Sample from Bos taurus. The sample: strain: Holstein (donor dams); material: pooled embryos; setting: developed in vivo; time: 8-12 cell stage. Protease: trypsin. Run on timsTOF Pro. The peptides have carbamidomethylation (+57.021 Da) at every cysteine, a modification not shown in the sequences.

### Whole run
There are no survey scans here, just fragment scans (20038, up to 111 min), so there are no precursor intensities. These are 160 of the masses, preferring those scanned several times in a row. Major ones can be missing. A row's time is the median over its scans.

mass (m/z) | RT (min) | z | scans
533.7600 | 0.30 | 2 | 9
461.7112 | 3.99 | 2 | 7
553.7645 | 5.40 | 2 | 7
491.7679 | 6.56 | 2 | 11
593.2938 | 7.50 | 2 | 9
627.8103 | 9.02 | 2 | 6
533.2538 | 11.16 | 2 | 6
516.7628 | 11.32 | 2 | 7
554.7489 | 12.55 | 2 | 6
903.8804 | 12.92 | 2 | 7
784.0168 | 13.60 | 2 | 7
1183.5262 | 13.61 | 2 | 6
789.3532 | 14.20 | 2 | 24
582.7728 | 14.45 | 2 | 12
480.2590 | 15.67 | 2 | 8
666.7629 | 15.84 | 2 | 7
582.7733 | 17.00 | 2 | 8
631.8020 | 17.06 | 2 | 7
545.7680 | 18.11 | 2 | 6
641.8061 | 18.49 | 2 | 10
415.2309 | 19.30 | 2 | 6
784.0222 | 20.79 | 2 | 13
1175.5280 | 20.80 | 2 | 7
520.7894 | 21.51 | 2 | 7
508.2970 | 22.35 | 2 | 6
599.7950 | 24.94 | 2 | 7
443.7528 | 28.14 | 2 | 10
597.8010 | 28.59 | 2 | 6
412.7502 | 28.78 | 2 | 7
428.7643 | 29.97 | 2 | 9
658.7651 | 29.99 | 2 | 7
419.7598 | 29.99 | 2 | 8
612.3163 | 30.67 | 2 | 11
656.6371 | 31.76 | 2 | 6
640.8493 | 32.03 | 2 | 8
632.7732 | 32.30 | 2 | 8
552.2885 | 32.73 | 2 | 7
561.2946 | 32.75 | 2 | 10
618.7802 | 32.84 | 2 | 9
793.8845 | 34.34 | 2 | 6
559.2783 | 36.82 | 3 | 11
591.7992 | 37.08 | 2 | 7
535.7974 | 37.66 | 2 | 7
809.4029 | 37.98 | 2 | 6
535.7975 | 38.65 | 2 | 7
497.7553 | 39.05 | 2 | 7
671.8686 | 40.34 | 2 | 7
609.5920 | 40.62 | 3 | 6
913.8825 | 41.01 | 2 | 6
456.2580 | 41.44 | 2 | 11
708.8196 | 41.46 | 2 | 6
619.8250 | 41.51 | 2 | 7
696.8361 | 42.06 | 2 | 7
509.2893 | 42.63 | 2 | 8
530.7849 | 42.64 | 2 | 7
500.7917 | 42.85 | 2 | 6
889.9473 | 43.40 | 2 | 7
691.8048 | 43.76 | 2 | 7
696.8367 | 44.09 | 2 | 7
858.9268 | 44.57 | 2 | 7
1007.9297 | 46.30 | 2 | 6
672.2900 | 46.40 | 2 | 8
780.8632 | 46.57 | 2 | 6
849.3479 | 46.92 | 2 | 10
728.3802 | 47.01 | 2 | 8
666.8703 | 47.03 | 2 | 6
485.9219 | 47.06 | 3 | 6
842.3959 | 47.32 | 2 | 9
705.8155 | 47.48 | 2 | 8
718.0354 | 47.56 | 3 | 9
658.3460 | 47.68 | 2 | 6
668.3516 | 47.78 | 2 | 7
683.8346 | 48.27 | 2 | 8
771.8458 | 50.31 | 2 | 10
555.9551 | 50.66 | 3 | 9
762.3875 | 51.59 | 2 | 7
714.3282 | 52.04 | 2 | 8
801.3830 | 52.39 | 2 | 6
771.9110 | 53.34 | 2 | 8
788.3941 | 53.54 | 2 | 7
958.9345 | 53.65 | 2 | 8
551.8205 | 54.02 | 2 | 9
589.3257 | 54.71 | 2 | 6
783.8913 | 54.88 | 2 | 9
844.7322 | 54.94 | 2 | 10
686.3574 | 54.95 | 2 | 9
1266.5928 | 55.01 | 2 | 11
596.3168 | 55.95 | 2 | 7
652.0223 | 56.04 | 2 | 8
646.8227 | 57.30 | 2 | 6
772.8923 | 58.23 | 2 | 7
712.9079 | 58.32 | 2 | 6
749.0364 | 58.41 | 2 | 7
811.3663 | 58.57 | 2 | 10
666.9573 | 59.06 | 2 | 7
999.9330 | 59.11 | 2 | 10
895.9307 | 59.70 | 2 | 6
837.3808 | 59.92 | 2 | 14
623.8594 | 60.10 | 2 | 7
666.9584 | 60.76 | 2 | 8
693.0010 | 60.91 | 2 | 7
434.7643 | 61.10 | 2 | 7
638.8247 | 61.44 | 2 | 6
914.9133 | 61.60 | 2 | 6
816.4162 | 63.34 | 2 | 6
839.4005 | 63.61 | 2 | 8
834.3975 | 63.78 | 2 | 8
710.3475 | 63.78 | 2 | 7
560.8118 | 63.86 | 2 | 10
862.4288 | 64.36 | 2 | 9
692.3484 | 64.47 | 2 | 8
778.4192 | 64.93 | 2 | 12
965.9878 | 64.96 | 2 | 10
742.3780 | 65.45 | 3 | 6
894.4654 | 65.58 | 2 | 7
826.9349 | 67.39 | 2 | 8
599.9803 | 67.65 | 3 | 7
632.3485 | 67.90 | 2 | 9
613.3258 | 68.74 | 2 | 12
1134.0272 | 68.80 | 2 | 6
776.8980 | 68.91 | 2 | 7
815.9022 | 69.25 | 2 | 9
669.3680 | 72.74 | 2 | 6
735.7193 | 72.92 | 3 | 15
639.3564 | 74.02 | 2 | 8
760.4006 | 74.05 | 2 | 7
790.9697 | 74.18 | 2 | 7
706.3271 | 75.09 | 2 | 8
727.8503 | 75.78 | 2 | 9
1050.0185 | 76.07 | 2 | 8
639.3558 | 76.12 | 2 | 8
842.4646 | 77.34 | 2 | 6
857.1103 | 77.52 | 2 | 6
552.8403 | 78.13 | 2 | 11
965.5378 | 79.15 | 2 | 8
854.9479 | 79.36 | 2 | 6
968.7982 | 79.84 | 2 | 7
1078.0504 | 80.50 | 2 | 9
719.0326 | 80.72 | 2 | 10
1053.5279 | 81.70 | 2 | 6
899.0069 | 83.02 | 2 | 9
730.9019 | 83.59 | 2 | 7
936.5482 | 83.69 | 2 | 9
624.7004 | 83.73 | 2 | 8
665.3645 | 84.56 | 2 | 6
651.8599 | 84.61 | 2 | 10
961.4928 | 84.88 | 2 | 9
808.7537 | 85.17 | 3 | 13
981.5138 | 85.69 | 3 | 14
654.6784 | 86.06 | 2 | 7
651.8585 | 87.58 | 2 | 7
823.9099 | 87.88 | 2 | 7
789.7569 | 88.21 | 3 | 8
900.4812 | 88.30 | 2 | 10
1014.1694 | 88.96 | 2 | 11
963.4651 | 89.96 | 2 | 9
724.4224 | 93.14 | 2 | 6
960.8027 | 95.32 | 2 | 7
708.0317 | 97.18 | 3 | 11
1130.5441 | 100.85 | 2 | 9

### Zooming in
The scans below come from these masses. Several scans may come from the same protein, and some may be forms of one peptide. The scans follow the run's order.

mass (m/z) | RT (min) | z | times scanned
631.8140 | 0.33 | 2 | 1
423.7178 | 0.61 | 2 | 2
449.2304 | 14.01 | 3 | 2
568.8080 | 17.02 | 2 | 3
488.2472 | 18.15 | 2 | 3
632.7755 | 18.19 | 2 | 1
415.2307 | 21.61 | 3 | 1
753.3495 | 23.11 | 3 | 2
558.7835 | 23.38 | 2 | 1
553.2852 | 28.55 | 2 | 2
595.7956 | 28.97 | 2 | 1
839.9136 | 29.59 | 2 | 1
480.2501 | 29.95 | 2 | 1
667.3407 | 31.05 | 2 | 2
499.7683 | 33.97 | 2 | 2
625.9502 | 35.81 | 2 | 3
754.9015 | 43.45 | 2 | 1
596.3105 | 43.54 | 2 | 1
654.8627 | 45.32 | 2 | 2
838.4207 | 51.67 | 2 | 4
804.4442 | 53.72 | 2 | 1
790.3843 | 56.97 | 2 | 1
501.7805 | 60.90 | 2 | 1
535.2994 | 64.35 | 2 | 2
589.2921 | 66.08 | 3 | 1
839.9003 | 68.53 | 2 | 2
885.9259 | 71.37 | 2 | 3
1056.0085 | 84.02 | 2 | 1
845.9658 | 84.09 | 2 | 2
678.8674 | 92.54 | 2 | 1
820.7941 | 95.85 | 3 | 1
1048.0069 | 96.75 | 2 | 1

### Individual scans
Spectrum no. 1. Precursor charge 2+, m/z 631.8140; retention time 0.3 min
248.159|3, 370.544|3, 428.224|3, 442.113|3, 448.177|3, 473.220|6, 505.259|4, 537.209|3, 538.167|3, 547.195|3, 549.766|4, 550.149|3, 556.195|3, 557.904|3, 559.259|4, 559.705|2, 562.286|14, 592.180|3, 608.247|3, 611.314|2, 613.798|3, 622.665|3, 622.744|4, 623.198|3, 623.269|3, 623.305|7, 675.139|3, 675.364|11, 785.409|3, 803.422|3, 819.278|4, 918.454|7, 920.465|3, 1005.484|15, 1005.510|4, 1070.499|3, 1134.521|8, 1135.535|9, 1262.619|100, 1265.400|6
Fragment annotation:
248.159	y2 +TK
505.259	y5 +ADA
562.286	y6 +G
675.364	y7 +L
803.422	y8 +Q
918.454	y9 +D
1005.484	y10 +S
1134.521	y11 +E
785.409	y8-H2O
1262.619	prec
Peptide: KESDQLGADATK (confidence 99%)

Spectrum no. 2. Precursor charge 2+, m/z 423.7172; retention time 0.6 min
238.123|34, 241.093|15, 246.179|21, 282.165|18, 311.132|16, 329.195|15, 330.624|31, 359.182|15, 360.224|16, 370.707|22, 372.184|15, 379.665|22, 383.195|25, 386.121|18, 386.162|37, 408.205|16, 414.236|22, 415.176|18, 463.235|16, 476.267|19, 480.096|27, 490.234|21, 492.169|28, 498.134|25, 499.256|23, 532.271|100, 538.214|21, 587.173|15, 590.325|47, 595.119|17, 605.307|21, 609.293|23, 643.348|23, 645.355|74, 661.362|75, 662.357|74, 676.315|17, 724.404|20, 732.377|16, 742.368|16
Fragment annotation:
246.179	y2 +VK
360.224	y4 +GG
532.271	y6 +GD
645.355	y7 +L
732.377	y8 +S
372.184	b4
Peptide: NSLGDGGVK (confidence 99%)

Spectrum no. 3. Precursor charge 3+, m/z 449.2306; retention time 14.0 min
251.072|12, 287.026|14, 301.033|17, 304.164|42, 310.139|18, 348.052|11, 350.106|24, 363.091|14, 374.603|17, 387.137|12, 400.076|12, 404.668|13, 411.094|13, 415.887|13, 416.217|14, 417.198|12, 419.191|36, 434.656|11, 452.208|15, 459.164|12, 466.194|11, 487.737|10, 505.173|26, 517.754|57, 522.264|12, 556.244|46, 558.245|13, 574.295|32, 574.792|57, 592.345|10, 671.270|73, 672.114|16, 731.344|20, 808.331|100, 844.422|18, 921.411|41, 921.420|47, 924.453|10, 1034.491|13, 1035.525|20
Fragment annotation:
304.164	y2 +ER
419.191	y3 +D
556.244	y4 +H
671.270	y5 +D
808.331	y6 +H
404.668	y6++
921.420	y7 +L
1034.491	y8 +L
517.754	y8++
574.295	y9++ +I
452.208	y7-H2O++
Peptide: TPILLHDHDER (confidence 99%)

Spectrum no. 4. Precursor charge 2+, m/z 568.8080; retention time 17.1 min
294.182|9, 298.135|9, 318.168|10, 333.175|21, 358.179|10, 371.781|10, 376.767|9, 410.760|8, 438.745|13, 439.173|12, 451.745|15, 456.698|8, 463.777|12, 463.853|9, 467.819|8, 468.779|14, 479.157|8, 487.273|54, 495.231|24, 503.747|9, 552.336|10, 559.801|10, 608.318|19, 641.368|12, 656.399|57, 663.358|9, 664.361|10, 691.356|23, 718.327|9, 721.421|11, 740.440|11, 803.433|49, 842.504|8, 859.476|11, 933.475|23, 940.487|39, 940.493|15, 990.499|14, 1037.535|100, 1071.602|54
Fragment annotation:
333.175	y3 +EGK
656.399	y6 +PLI
803.433	y7 +M[+15.9949]
940.493	y8 +H
1037.535	y9 +P
691.356	b6
933.475	b8 +IE
990.499	b9 +G
740.440	b7-CH4SO
663.358	a6
559.801	prec-H2O++
358.179	int. M[+15.9949]PL
Peptide: VPHM[+15.9949]PLIEGK (confidence 99%)

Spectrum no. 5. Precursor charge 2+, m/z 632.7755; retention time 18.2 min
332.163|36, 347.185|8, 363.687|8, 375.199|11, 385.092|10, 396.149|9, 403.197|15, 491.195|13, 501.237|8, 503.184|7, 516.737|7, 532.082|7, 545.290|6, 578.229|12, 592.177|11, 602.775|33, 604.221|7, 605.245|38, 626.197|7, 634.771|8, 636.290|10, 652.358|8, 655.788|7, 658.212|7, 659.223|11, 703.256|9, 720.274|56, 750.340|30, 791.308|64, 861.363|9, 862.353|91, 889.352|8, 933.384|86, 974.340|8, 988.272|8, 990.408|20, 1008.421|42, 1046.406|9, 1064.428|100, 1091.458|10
Fragment annotation:
605.245	y6
720.274	y7 +D
791.308	y8 +A
862.353	y9 +A
933.384	y10 +A
1064.428	y11 +M
332.163	b3 +SLM
403.197	b4 +A
889.352	b9
703.256	y7-NH3
1046.406	y11-H2O
Peptide: SLMAAADNDGDGK (confidence 99%)

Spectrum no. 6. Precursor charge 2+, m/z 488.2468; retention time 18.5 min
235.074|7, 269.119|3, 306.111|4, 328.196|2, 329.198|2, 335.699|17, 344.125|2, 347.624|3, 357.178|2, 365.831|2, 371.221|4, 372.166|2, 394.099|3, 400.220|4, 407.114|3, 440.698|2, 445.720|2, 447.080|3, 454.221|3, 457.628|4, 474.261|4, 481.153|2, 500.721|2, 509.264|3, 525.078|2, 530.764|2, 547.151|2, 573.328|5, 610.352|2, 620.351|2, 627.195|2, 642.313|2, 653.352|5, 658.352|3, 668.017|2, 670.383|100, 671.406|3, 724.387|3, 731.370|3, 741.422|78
Fragment annotation:
474.261	y4
573.328	y5 +V
670.383	y6 +P
335.699	y6++
741.422	y7 +A
371.221	y7++
235.074	b2 +SM[+15.9949]
306.111	b3 +A
328.196	y3-NH3
653.352	y6-NH3
724.387	y7-NH3
Peptide: SM[+15.9949]APVEGLR (confidence 99%)

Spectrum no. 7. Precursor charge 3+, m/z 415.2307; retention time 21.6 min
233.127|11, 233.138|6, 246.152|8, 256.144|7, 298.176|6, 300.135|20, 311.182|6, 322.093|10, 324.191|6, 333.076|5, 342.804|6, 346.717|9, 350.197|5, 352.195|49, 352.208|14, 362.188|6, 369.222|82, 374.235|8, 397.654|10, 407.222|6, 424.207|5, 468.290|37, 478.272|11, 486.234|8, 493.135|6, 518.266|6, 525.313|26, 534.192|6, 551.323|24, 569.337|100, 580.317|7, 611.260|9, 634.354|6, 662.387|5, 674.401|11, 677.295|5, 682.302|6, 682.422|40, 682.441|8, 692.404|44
Fragment annotation: nothing assigned
Peptide: unidentified

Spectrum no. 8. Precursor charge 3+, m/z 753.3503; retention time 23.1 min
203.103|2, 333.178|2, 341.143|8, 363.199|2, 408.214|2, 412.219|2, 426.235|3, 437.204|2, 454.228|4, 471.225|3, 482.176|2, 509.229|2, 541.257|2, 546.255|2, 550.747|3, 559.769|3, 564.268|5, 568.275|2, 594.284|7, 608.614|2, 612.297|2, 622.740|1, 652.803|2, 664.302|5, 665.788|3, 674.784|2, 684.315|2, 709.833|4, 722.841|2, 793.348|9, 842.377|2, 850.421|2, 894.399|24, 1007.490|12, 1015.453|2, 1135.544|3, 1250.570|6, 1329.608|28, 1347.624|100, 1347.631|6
Fragment annotation: nothing assigned
Peptide: not identified

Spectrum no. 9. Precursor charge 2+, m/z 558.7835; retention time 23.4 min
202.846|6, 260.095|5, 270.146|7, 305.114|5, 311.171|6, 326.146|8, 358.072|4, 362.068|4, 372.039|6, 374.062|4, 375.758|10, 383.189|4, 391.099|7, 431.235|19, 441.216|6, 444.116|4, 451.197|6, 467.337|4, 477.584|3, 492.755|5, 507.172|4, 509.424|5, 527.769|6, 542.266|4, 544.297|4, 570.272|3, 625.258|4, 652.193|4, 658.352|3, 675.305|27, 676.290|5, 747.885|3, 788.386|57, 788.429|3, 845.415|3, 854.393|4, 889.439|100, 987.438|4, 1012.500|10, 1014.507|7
Fragment annotation:
431.235	y4
675.305	y6 +DE
788.386	y7 +L
889.439	y8 +T
542.266	y5-H2O
492.755	y9-H2O++
311.171	b3-H2O
Peptide: NITLDEAGQR (confidence 90%)

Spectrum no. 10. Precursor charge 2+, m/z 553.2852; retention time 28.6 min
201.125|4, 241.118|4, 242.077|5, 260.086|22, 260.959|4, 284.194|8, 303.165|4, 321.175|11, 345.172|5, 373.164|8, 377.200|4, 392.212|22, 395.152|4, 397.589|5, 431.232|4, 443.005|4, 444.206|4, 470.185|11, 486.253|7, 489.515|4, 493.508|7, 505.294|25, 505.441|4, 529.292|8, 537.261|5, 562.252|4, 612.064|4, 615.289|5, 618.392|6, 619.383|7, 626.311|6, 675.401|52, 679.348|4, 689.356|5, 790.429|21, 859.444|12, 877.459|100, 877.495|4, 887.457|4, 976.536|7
Fragment annotation:
321.175	y3 +SSK
392.212	y4 +A
505.294	y5 +L
675.401	y7 +GL
790.429	y8 +D
877.459	y9 +S
976.536	y10 +V
303.165	y3-H2O
859.444	y9-H2O
470.185	b5-H2O
201.125	a2
242.077	int. SDG-H2O
260.086	int. SDG
284.194	int. GLL
Peptide: EVSDGLLASSK (confidence 99%)

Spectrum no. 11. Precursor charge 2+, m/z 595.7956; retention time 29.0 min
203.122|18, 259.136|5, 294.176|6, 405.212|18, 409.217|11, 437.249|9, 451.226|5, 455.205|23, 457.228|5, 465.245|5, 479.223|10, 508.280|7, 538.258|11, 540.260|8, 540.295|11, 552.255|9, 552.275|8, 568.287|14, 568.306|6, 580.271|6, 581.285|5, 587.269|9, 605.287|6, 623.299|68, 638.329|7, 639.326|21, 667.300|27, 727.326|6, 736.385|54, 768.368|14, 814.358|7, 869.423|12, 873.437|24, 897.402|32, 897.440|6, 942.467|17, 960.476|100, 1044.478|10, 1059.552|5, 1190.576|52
Fragment annotation:
294.176	y2 +FK
552.275	y4 +EE
623.299	y5 +A
736.385	y6 +L
873.437	y7 +H
960.476	y8 +S
1059.552	y9 +V
455.205	b4
568.287	b5 +L
639.326	b6 +A
768.368	b7 +E
897.402	b8 +E
1044.478	b9 +F
405.212	y3-H2O
605.287	y5-H2O
942.467	y8-H2O
203.122	a2
540.295	a5
1190.576	prec
409.217	int. SHLA
437.249	int. VSHL
451.226	int. HLAE
Peptide: MVSHLAEEFK (confidence 99%)

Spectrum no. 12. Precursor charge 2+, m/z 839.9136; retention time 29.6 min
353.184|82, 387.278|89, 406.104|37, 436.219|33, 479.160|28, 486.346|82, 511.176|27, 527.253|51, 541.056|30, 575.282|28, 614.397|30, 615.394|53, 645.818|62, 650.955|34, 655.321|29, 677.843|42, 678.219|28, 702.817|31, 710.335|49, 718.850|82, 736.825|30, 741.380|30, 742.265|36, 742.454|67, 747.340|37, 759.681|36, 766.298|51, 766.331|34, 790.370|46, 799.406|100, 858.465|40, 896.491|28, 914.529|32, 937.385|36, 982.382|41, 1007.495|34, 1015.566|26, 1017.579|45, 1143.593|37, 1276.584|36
Fragment annotation:
387.278	y3 +LVR
486.346	y4 +V
614.397	y5 +Q
742.454	y6 +Q
718.850	y12++
766.298	b6
937.385	b8 +GN
896.491	y8-NH3
1143.593	y10-H2O
645.818	y11-H2O++
710.335	y12-NH3++
353.184	b3-H2O
Peptide: EIQM[+15.9949]M[+15.9949]TGNQQVLVR (confidence 90%)

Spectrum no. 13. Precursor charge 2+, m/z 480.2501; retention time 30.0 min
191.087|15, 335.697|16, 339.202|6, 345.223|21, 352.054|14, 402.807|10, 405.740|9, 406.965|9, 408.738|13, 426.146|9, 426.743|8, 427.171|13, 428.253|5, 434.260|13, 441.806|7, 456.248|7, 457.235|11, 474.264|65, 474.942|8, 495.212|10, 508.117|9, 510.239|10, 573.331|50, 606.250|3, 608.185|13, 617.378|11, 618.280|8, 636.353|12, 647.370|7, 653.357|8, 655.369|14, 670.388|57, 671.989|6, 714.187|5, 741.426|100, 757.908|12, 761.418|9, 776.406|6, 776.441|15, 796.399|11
Relative to scan 6, the neutral mass is about 15.99 Da lighter. Shared peaks include scan 6's y4, y5, y6, y6++ and y7.
Fragment annotation:
345.223	y3 +GLR
474.264	y4 +E
573.331	y5 +V
670.388	y6 +P
335.697	y6++
741.426	y7 +A
456.248	y4-H2O
457.235	y4-NH3
653.357	y6-NH3
191.087	a2
Peptide: SMAPVEGLR (confidence 99%)

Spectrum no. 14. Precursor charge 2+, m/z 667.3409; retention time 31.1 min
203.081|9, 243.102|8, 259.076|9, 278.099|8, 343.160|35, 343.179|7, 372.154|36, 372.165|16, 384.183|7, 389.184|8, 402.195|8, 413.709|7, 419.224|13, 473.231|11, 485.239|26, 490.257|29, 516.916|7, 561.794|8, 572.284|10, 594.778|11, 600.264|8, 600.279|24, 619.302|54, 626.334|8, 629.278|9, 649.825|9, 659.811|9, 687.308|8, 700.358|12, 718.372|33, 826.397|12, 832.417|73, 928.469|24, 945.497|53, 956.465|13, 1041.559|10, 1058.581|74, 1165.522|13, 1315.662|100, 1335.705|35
Fragment annotation:
419.224	y4
490.257	y5 +A
619.302	y6 +E
718.372	y7 +V
832.417	y8 +N
945.497	y9 +L
1058.581	y10 +L
389.184	b3 +QM[+15.9949]L
402.195	y4-NH3
473.231	y5-NH3
700.358	y7-H2O
928.469	y9-NH3
1041.559	y10-NH3
259.076	b2-NH3
372.154	b3-NH3
485.239	b4-NH3
343.160	int. NVE
Peptide: QM[+15.9949]LLNVEANSAK (confidence 99%)

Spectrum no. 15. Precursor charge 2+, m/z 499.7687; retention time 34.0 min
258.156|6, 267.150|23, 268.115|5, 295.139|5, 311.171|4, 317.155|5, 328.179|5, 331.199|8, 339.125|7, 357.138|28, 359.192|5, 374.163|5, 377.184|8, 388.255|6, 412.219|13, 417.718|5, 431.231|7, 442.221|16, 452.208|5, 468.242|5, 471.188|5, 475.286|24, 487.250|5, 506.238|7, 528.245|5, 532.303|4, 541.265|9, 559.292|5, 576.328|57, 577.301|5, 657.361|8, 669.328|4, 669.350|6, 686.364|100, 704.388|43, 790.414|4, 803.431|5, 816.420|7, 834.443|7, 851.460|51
Fragment annotation:
388.255	y4
475.286	y5 +S
576.328	y6 +T
704.388	y7 +Q
851.460	y8 +F
295.139	b2 +FF
834.443	y8-NH3
417.718	y8-NH3++
506.238	b4-H2O
267.150	a2
359.192	int. TSGL
374.163	int. QTSG
Peptide: FFQTSGLAK (confidence 99%)

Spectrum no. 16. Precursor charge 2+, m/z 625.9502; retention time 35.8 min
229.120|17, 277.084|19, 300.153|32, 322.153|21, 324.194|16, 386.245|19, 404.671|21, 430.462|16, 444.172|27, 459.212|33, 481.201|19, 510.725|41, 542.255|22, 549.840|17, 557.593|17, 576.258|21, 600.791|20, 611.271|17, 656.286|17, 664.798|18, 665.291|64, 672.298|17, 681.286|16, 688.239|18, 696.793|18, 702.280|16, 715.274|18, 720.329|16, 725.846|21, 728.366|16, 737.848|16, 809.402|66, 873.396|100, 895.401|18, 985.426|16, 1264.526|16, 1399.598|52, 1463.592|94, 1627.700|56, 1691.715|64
Fragment annotation: nothing assigned
Peptide: no peptide assigned

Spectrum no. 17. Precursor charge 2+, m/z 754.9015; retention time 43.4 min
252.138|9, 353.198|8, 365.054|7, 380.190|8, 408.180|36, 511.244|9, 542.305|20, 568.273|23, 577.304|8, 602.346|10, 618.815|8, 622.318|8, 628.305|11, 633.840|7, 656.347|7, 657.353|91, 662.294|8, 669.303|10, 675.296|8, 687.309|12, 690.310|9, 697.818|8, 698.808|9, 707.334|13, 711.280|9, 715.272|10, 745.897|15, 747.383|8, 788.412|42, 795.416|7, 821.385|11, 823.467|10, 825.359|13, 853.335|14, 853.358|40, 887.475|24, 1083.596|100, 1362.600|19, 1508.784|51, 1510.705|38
Fragment annotation:
602.346	y5
788.412	y7 +GE
887.475	y8 +V
1083.596	y10 +PV
542.305	y10++
622.318	b6
408.180	b4-H2O
745.897	prec-H2O++
1508.784	prec
Peptide: EPAQPVVGEQVLDK (confidence 90%)

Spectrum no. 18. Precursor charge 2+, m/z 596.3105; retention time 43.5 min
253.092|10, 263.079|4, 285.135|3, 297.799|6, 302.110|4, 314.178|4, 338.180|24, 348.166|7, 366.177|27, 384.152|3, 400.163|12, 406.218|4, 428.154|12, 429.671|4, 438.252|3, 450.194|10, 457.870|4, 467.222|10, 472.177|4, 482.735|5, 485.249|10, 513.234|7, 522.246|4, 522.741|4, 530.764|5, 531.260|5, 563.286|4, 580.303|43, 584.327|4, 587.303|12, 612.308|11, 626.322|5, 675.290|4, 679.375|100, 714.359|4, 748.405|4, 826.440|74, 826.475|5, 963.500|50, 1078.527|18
Fragment annotation:
338.180	y2 +YR
467.222	y3 +E
580.303	y4 +L
679.375	y5 +V
826.440	y6 +F
963.500	y7 +H
1078.527	y8 +D
366.177	b3 +IDH
513.234	b4 +F
612.308	b5 +V
450.194	y3-NH3
563.286	y4-NH3
530.764	y8-H2O++
531.260	y8-NH3++
348.166	b3-H2O
485.249	a4
587.303	prec-H2O++
253.092	int. DH
285.135	int. HF
Peptide: IDHFVLEYR (confidence 99%)

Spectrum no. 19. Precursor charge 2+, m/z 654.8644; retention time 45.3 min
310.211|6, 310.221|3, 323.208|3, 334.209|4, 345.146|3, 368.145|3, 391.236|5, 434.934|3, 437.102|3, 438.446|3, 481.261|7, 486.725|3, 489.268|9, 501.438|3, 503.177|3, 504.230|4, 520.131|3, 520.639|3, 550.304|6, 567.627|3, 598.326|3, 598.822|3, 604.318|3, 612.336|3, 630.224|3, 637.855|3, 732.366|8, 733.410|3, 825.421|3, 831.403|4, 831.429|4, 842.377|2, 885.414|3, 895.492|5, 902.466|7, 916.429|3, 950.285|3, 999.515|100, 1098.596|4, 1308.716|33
Fragment annotation:
489.268	y4
732.366	y6 +QD
831.429	y7 +V
902.466	y8 +A
999.515	y9 +P
1098.596	y10 +V
598.326	y11++ +P
310.211	b3 +LPV
1308.716	prec
Peptide: LPVPAVQDTVNR (confidence 99%)

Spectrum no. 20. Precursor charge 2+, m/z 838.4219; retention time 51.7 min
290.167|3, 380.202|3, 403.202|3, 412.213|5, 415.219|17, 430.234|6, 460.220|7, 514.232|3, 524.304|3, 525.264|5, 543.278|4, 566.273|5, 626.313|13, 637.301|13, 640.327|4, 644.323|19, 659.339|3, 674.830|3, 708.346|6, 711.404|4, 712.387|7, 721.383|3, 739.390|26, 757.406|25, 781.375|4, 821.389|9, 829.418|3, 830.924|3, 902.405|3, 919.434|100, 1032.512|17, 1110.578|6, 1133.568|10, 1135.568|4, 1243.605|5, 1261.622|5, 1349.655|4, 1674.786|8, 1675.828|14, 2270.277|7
Fragment annotation:
403.202	y3 +NNR
566.273	y4 +Y
637.301	y5 +A
708.346	y6 +A
919.434	y8 +PN
460.220	y8++
1032.512	y9 +L
1133.568	y10 +T
1261.622	y11 +Q
674.830	y12++ +S
415.219	b4
543.278	b5 +Q
644.323	b6 +T
757.406	b7 +L
1110.578	b11
902.405	y8-NH3
1243.605	y11-H2O
525.264	b5-H2O
626.313	b6-H2O
739.390	b7-H2O
829.418	prec-H2O++
1675.828	prec
Peptide: VDLSQTLPNAAYNNR (confidence 99%)

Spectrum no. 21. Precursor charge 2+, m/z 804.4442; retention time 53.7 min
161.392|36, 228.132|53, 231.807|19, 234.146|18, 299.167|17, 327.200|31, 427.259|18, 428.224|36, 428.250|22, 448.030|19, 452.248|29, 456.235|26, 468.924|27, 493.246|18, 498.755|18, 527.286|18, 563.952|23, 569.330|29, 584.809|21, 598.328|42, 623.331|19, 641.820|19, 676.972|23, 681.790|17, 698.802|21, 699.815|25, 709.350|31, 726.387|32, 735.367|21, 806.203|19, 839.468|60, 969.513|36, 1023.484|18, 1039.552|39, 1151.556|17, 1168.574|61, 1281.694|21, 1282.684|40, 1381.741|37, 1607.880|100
Fragment annotation:
234.146	y2 +SK
428.224	y4 +GH
527.286	y5 +V
598.328	y6 +A
726.387	y7 +Q
839.468	y8 +L
1039.552	y10 +AE
1168.574	y11 +E
584.809	y11++
1281.694	y12 +L
228.132	b2 +VQ
327.200	b3 +V
569.330	b5 +LE
709.350	y7-NH3
1151.556	y11-NH3
623.331	b6-NH3
1607.880	prec
Peptide: VQVLEAELQAVGHSK (confidence 99%)

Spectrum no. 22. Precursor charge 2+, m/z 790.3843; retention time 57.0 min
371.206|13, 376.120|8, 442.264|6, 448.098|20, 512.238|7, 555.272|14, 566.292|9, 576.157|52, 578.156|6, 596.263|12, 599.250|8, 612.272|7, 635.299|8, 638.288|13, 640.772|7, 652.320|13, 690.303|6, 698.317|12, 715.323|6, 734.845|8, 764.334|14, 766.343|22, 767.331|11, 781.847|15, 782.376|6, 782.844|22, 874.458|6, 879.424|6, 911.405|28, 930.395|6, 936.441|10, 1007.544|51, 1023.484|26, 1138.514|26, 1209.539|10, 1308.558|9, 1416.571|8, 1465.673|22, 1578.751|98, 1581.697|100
Fragment annotation:
638.288	y5
766.343	y6 +Q
879.424	y7 +I
936.441	y8 +G
1023.484	y9 +S
512.238	y9++
1138.514	y10 +D
1209.539	y11 +A
698.317	y12++ +W
371.206	b3 +ALW
596.263	y11-H2O++
781.847	prec-NH3++
Peptide: ALWADSGIQNAYDR (confidence 90%)

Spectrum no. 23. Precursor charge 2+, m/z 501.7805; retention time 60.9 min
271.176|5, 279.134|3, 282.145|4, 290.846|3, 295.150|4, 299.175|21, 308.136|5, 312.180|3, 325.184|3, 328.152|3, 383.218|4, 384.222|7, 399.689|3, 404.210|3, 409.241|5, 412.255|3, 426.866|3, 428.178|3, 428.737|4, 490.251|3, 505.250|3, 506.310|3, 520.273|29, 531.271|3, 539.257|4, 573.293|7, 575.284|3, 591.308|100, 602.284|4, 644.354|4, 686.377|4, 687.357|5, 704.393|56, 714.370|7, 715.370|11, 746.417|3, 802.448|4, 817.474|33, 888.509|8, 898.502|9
Fragment annotation:
312.180	y2 +HR
383.218	y3 +A
520.273	y4 +H
591.308	y5 +A
704.393	y6 +I
817.474	y7 +L
409.241	y7++
888.509	y8 +A
299.175	b3 +NAL
412.255	b4 +I
295.150	y2-NH3
687.357	y6-NH3
282.145	b3-NH3
271.176	a3
Peptide: NALIAHAHR (confidence 99%)

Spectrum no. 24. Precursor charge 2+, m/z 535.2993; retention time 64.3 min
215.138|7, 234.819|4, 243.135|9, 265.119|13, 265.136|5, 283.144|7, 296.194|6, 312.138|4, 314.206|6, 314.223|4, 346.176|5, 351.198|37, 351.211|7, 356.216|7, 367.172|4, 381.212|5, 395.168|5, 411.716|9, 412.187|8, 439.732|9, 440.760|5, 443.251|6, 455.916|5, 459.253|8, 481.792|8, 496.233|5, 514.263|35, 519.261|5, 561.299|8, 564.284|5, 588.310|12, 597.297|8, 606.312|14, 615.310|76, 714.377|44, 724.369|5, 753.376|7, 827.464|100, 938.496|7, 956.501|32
Fragment annotation:
351.198	y3 +FGK
514.263	y4 +Y
615.310	y5 +T
714.377	y6 +V
827.464	y7 +L
956.501	y8 +E
243.135	b2 +IE
356.216	b3 +L
597.297	y5-H2O
938.496	y8-H2O
215.138	a2
265.119	int. TY
296.194	int. LVT-H2O
314.206	int. LVT
412.187	int. TYF
Peptide: IELVTYFGK (confidence 99%)

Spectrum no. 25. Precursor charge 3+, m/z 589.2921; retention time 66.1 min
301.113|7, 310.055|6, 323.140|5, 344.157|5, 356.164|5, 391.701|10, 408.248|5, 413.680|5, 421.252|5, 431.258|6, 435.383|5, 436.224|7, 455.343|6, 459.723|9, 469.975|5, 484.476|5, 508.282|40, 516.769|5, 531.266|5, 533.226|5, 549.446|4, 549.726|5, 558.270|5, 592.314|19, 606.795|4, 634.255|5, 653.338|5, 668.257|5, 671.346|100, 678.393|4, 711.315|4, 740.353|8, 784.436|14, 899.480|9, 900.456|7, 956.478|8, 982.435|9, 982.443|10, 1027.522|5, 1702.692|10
Fragment annotation:
421.252	y3 +VFR
508.282	y4 +S
671.346	y5 +Y
784.436	y6 +I
899.480	y7 +D
956.478	y8 +G
1027.522	y9 +A
323.140	b3 +ANH
436.224	b4 +L
592.314	b6 +GV
982.443	b10
653.338	y5-H2O
Peptide: ANHLGVM[+15.9949]AGDIYSVFR (confidence 99%)

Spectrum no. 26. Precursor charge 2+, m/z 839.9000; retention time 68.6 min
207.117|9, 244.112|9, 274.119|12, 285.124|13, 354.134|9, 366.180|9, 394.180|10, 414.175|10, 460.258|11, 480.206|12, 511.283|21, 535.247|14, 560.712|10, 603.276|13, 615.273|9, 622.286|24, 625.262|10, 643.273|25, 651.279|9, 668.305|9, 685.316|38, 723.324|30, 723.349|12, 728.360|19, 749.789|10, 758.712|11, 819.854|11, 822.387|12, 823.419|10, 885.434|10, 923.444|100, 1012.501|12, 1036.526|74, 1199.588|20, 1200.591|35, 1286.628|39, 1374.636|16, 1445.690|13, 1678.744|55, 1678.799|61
Fragment annotation:
535.247	y4
622.286	y5 +S
723.324	y6 +T
923.444	y8 +SL
1036.526	y9 +L
1199.588	y10 +Y
1286.628	y11 +S
480.206	b5
643.273	b6 +Y
625.262	b6-H2O
615.273	a6
Peptide: YAASSYLSLTSSDWK (confidence 99%)

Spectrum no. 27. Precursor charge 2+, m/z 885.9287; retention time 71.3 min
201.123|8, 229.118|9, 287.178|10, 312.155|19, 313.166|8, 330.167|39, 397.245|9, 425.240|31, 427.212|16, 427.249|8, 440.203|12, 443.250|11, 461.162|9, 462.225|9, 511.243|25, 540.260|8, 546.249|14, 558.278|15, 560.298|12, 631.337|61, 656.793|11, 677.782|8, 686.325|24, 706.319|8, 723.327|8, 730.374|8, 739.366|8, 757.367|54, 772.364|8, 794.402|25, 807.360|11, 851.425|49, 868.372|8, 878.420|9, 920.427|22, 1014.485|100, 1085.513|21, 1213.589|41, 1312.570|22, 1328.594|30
Fragment annotation:
560.298	y5
631.337	y6 +A
794.402	y7 +Y
851.425	y8 +G
1014.485	y9 +Y
1085.513	y10 +A
1213.589	y11 +Q
1328.594	y12 +D
229.118	b2 +DL
330.167	b3 +T
443.250	b4 +L
558.278	b5 +D
686.325	b6 +Q
757.367	b7 +A
920.427	b8 +Y
312.155	b3-H2O
425.240	b4-H2O
540.260	b5-H2O
739.366	b7-H2O
201.123	a2
Peptide: DLTLDQAYGYAVENAK (confidence 99%)

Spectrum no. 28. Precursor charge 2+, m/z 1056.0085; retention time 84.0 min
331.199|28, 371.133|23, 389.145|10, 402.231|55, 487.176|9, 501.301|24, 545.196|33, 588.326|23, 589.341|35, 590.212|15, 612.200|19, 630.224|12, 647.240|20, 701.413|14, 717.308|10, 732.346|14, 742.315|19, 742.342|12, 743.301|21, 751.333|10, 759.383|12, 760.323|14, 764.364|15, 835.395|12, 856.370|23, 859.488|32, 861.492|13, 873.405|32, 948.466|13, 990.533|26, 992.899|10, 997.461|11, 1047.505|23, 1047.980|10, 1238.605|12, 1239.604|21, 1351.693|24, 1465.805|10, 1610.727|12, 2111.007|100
Fragment annotation:
331.199	y3 +PSK
402.231	y4 +A
501.301	y5 +V
588.326	y6 +S
701.413	y7 +L
859.488	y9 +SA
990.533	y10 +M
1238.605	y12 +TM[+15.9949]
1351.693	y13 +I
389.145	b3 +DSW
590.212	b5 +NS
647.240	b6 +G
760.323	b7 +I
873.405	b8 +I
1610.727	b15
371.133	b3-H2O
630.224	b6-NH3
742.315	b7-H2O
743.301	b7-NH3
856.370	b8-NH3
1047.505	prec-NH3++
2111.007	prec
Peptide: DSWNSGIITM[+15.9949]MSALSVAPSK (confidence 95%)

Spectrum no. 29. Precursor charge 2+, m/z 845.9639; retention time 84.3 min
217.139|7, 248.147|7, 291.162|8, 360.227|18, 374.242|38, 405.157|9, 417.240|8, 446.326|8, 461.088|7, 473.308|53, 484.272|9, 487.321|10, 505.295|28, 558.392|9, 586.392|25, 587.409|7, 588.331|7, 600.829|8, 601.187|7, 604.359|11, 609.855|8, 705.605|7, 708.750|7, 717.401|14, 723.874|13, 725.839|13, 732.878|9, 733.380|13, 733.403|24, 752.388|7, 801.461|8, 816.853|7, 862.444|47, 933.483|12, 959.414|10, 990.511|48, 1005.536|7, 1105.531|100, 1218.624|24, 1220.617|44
Fragment annotation:
291.162	y3 +GSK
505.295	y5 +TL
604.359	y6 +V
733.403	y7 +E
862.444	y8 +E
933.483	y9 +A
990.511	y10 +G
1105.531	y11 +D
1218.624	y12 +I
732.878	y14++ +FV
374.242	b3 +LLF
473.308	b4 +V
586.392	b5 +I
723.874	y14-H2O++
360.227	int. LFV
733.380	y14++ 13C
Peptide: LLFVIDGAEEVTLGSK (confidence 99%)

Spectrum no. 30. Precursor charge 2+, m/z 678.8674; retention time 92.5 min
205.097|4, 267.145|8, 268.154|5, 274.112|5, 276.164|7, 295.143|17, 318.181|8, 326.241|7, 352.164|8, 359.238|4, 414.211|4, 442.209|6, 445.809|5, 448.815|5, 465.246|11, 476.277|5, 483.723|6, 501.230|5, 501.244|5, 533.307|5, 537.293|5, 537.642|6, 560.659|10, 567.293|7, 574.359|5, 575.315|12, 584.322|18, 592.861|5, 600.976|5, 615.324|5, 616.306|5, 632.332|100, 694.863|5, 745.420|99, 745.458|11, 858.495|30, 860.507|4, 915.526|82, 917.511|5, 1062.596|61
Fragment annotation:
359.238	y3 +LAR
575.315	y5 +TD
632.332	y6 +G
745.420	y7 +L
858.495	y8 +L
915.526	y9 +G
1062.596	y10 +F
295.143	b2 +FF
442.209	b3 +F
267.145	a2
414.211	a3
205.097	int. FG
318.181	int. FGL
352.164	int. FFG
465.246	int. FFGL
Peptide: FFFGLLGTDLAR (confidence 99%)

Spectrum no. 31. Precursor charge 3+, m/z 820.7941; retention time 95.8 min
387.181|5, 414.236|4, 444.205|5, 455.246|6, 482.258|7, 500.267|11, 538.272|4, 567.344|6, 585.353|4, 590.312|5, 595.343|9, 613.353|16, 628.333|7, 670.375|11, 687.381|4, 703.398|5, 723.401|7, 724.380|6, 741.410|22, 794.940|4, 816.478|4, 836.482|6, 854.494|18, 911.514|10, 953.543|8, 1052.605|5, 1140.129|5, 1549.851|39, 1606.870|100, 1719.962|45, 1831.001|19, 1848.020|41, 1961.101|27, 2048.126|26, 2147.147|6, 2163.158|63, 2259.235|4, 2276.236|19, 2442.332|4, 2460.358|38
Fragment annotation:
590.312	y5
703.398	y6 +I
816.478	y7 +L
953.543	y8 +H
1052.605	y9 +V
1549.851	y14
1606.870	y15 +G
1719.962	y16 +L
1848.020	y17 +Q
1961.101	y18 +L
2048.126	y19 +S
2163.158	y20 +D
2276.236	y21 +L
500.267	b5
613.353	b6 +L
741.410	b7 +Q
854.494	b8 +L
911.514	b9 +G
794.940	y15-H2O++
1831.001	y17-NH3
482.258	b5-H2O
595.343	b6-H2O
723.401	b7-H2O
724.380	b7-NH3
836.482	b8-H2O
2460.358	prec
444.205	int. DSLQ
Peptide: ALLDSLQLGPDALTVHLINEVTK (confidence 99%)

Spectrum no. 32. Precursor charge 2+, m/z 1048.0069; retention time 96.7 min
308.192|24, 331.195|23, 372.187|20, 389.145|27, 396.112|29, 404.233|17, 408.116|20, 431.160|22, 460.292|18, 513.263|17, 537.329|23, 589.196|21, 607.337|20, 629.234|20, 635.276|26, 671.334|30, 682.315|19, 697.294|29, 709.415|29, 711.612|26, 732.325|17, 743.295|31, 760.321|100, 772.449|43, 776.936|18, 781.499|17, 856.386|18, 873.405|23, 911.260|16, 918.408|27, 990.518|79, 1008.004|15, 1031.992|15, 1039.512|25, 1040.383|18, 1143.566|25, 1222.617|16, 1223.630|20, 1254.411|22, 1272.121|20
Against scan 28, this peptide measures about 16.00 Da lighter. Recurring here: that scan's b3, b7, b8, y3 and y10. Shifted by that mass: scan 28's y12 to 1222.617.
Fragment annotation:
331.195	y3 +PSK
772.449	y8
990.518	y10 +MS
1222.617	y12 +TM
389.145	b3 +DSW
760.321	b7
873.405	b8 +I
629.234	b6-H2O
743.295	b7-NH3
856.386	b8-NH3
732.325	a7
372.187	int. NSGI
1223.630	y12 13C
Peptide: DSWNSGIITMMSALSVAPSK (confidence 90%)

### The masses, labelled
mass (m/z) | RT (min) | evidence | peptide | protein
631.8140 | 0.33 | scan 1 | KESDQLGADATK | EPB41L2
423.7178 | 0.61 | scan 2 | NSLGDGGVK | NLRP13
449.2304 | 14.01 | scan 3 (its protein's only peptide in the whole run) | TPILLHDHDER | ACY1 (rests on one peptide)
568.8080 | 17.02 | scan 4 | VPHM[+15.9949]PLIEGK | EPB41L2
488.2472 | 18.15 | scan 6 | SM[+15.9949]APVEGLR | NLRP13
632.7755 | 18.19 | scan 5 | SLMAAADNDGDGK | OCM
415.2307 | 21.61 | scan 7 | unassigned | -
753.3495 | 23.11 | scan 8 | unassigned | -
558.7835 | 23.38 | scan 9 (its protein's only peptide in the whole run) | NITLDEAGQR | CYBRD1 (rests on one peptide)
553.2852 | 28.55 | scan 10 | EVSDGLLASSK | PLIN2
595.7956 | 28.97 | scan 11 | MVSHLAEEFK | HSPA2
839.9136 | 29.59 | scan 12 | EIQM[+15.9949]M[+15.9949]TGNQQVLVR | RDH11
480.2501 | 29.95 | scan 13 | SMAPVEGLR | NLRP13
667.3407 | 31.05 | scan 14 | QM[+15.9949]LLNVEANSAK | FSD1
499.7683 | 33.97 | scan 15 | FFQTSGLAK | OCM
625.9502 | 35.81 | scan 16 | unassigned | -
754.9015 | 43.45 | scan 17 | EPAQPVVGEQVLDK | EPB41L2
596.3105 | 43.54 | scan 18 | IDHFVLEYR | FSD1
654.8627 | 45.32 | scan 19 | LPVPAVQDTVNR | CPT1A
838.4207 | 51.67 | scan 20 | VDLSQTLPNAAYNNR | OLFM4
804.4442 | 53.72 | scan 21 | VQVLEAELQAVGHSK | GOLGA3
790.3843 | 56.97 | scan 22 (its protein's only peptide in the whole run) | ALWADSGIQNAYDR | GNA13 (rests on one peptide)
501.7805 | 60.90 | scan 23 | NALIAHAHR | IMMT
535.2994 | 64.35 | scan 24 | IELVTYFGK | CNP
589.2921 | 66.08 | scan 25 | ANHLGVM[+15.9949]AGDIYSVFR | PLIN2
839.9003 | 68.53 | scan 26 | YAASSYLSLTSSDWK | IGL@
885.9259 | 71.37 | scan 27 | DLTLDQAYGYAVENAK | WARS1
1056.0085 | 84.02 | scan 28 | DSWNSGIITM[+15.9949]MSALSVAPSK | MICOS13
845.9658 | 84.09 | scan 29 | LLFVIDGAEEVTLGSK | NLRP13
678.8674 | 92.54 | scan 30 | FFFGLLGTDLAR | NLRP13
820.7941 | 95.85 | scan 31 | ALLDSLQLGPDALTVHLINEVTK | GANAB
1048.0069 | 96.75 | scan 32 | DSWNSGIITMMSALSVAPSK | MICOS13

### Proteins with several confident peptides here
- Scans 1, 4 and 17: 3 peptides of Protein 4.1 (EPB41L2, A0A3Q1LWK1). These scans cover residues 13-24, 101-114 and 590-599 of its 1046 residues.
- Scans 2, 6, 13, 29 and 30: 4 peptides of NLR family pyrin domain containing 13 (NLRP13, G3MYV6). These scans cover residues 254-269, 531-542, 711-719 and 910-918 of its 1089 residues.
- Scans 5 and 15: 2 peptides of Parvalbumin (OCM, G3MZH8). These scans cover residues 30-38 and 85-97 of its 109 residues.
- Scans 10 and 25: 2 peptides of Perilipin-2 (PLIN2, Q9TUM6). These scans cover residues 343-358 and 365-375 of its 450 residues.
- Scans 14 and 18: 2 peptides of Fibronectin type III and SPRY domain-containing protein 1 (FSD1, Q05B84). These scans cover residues 31-42 and 195-203 of its 496 residues.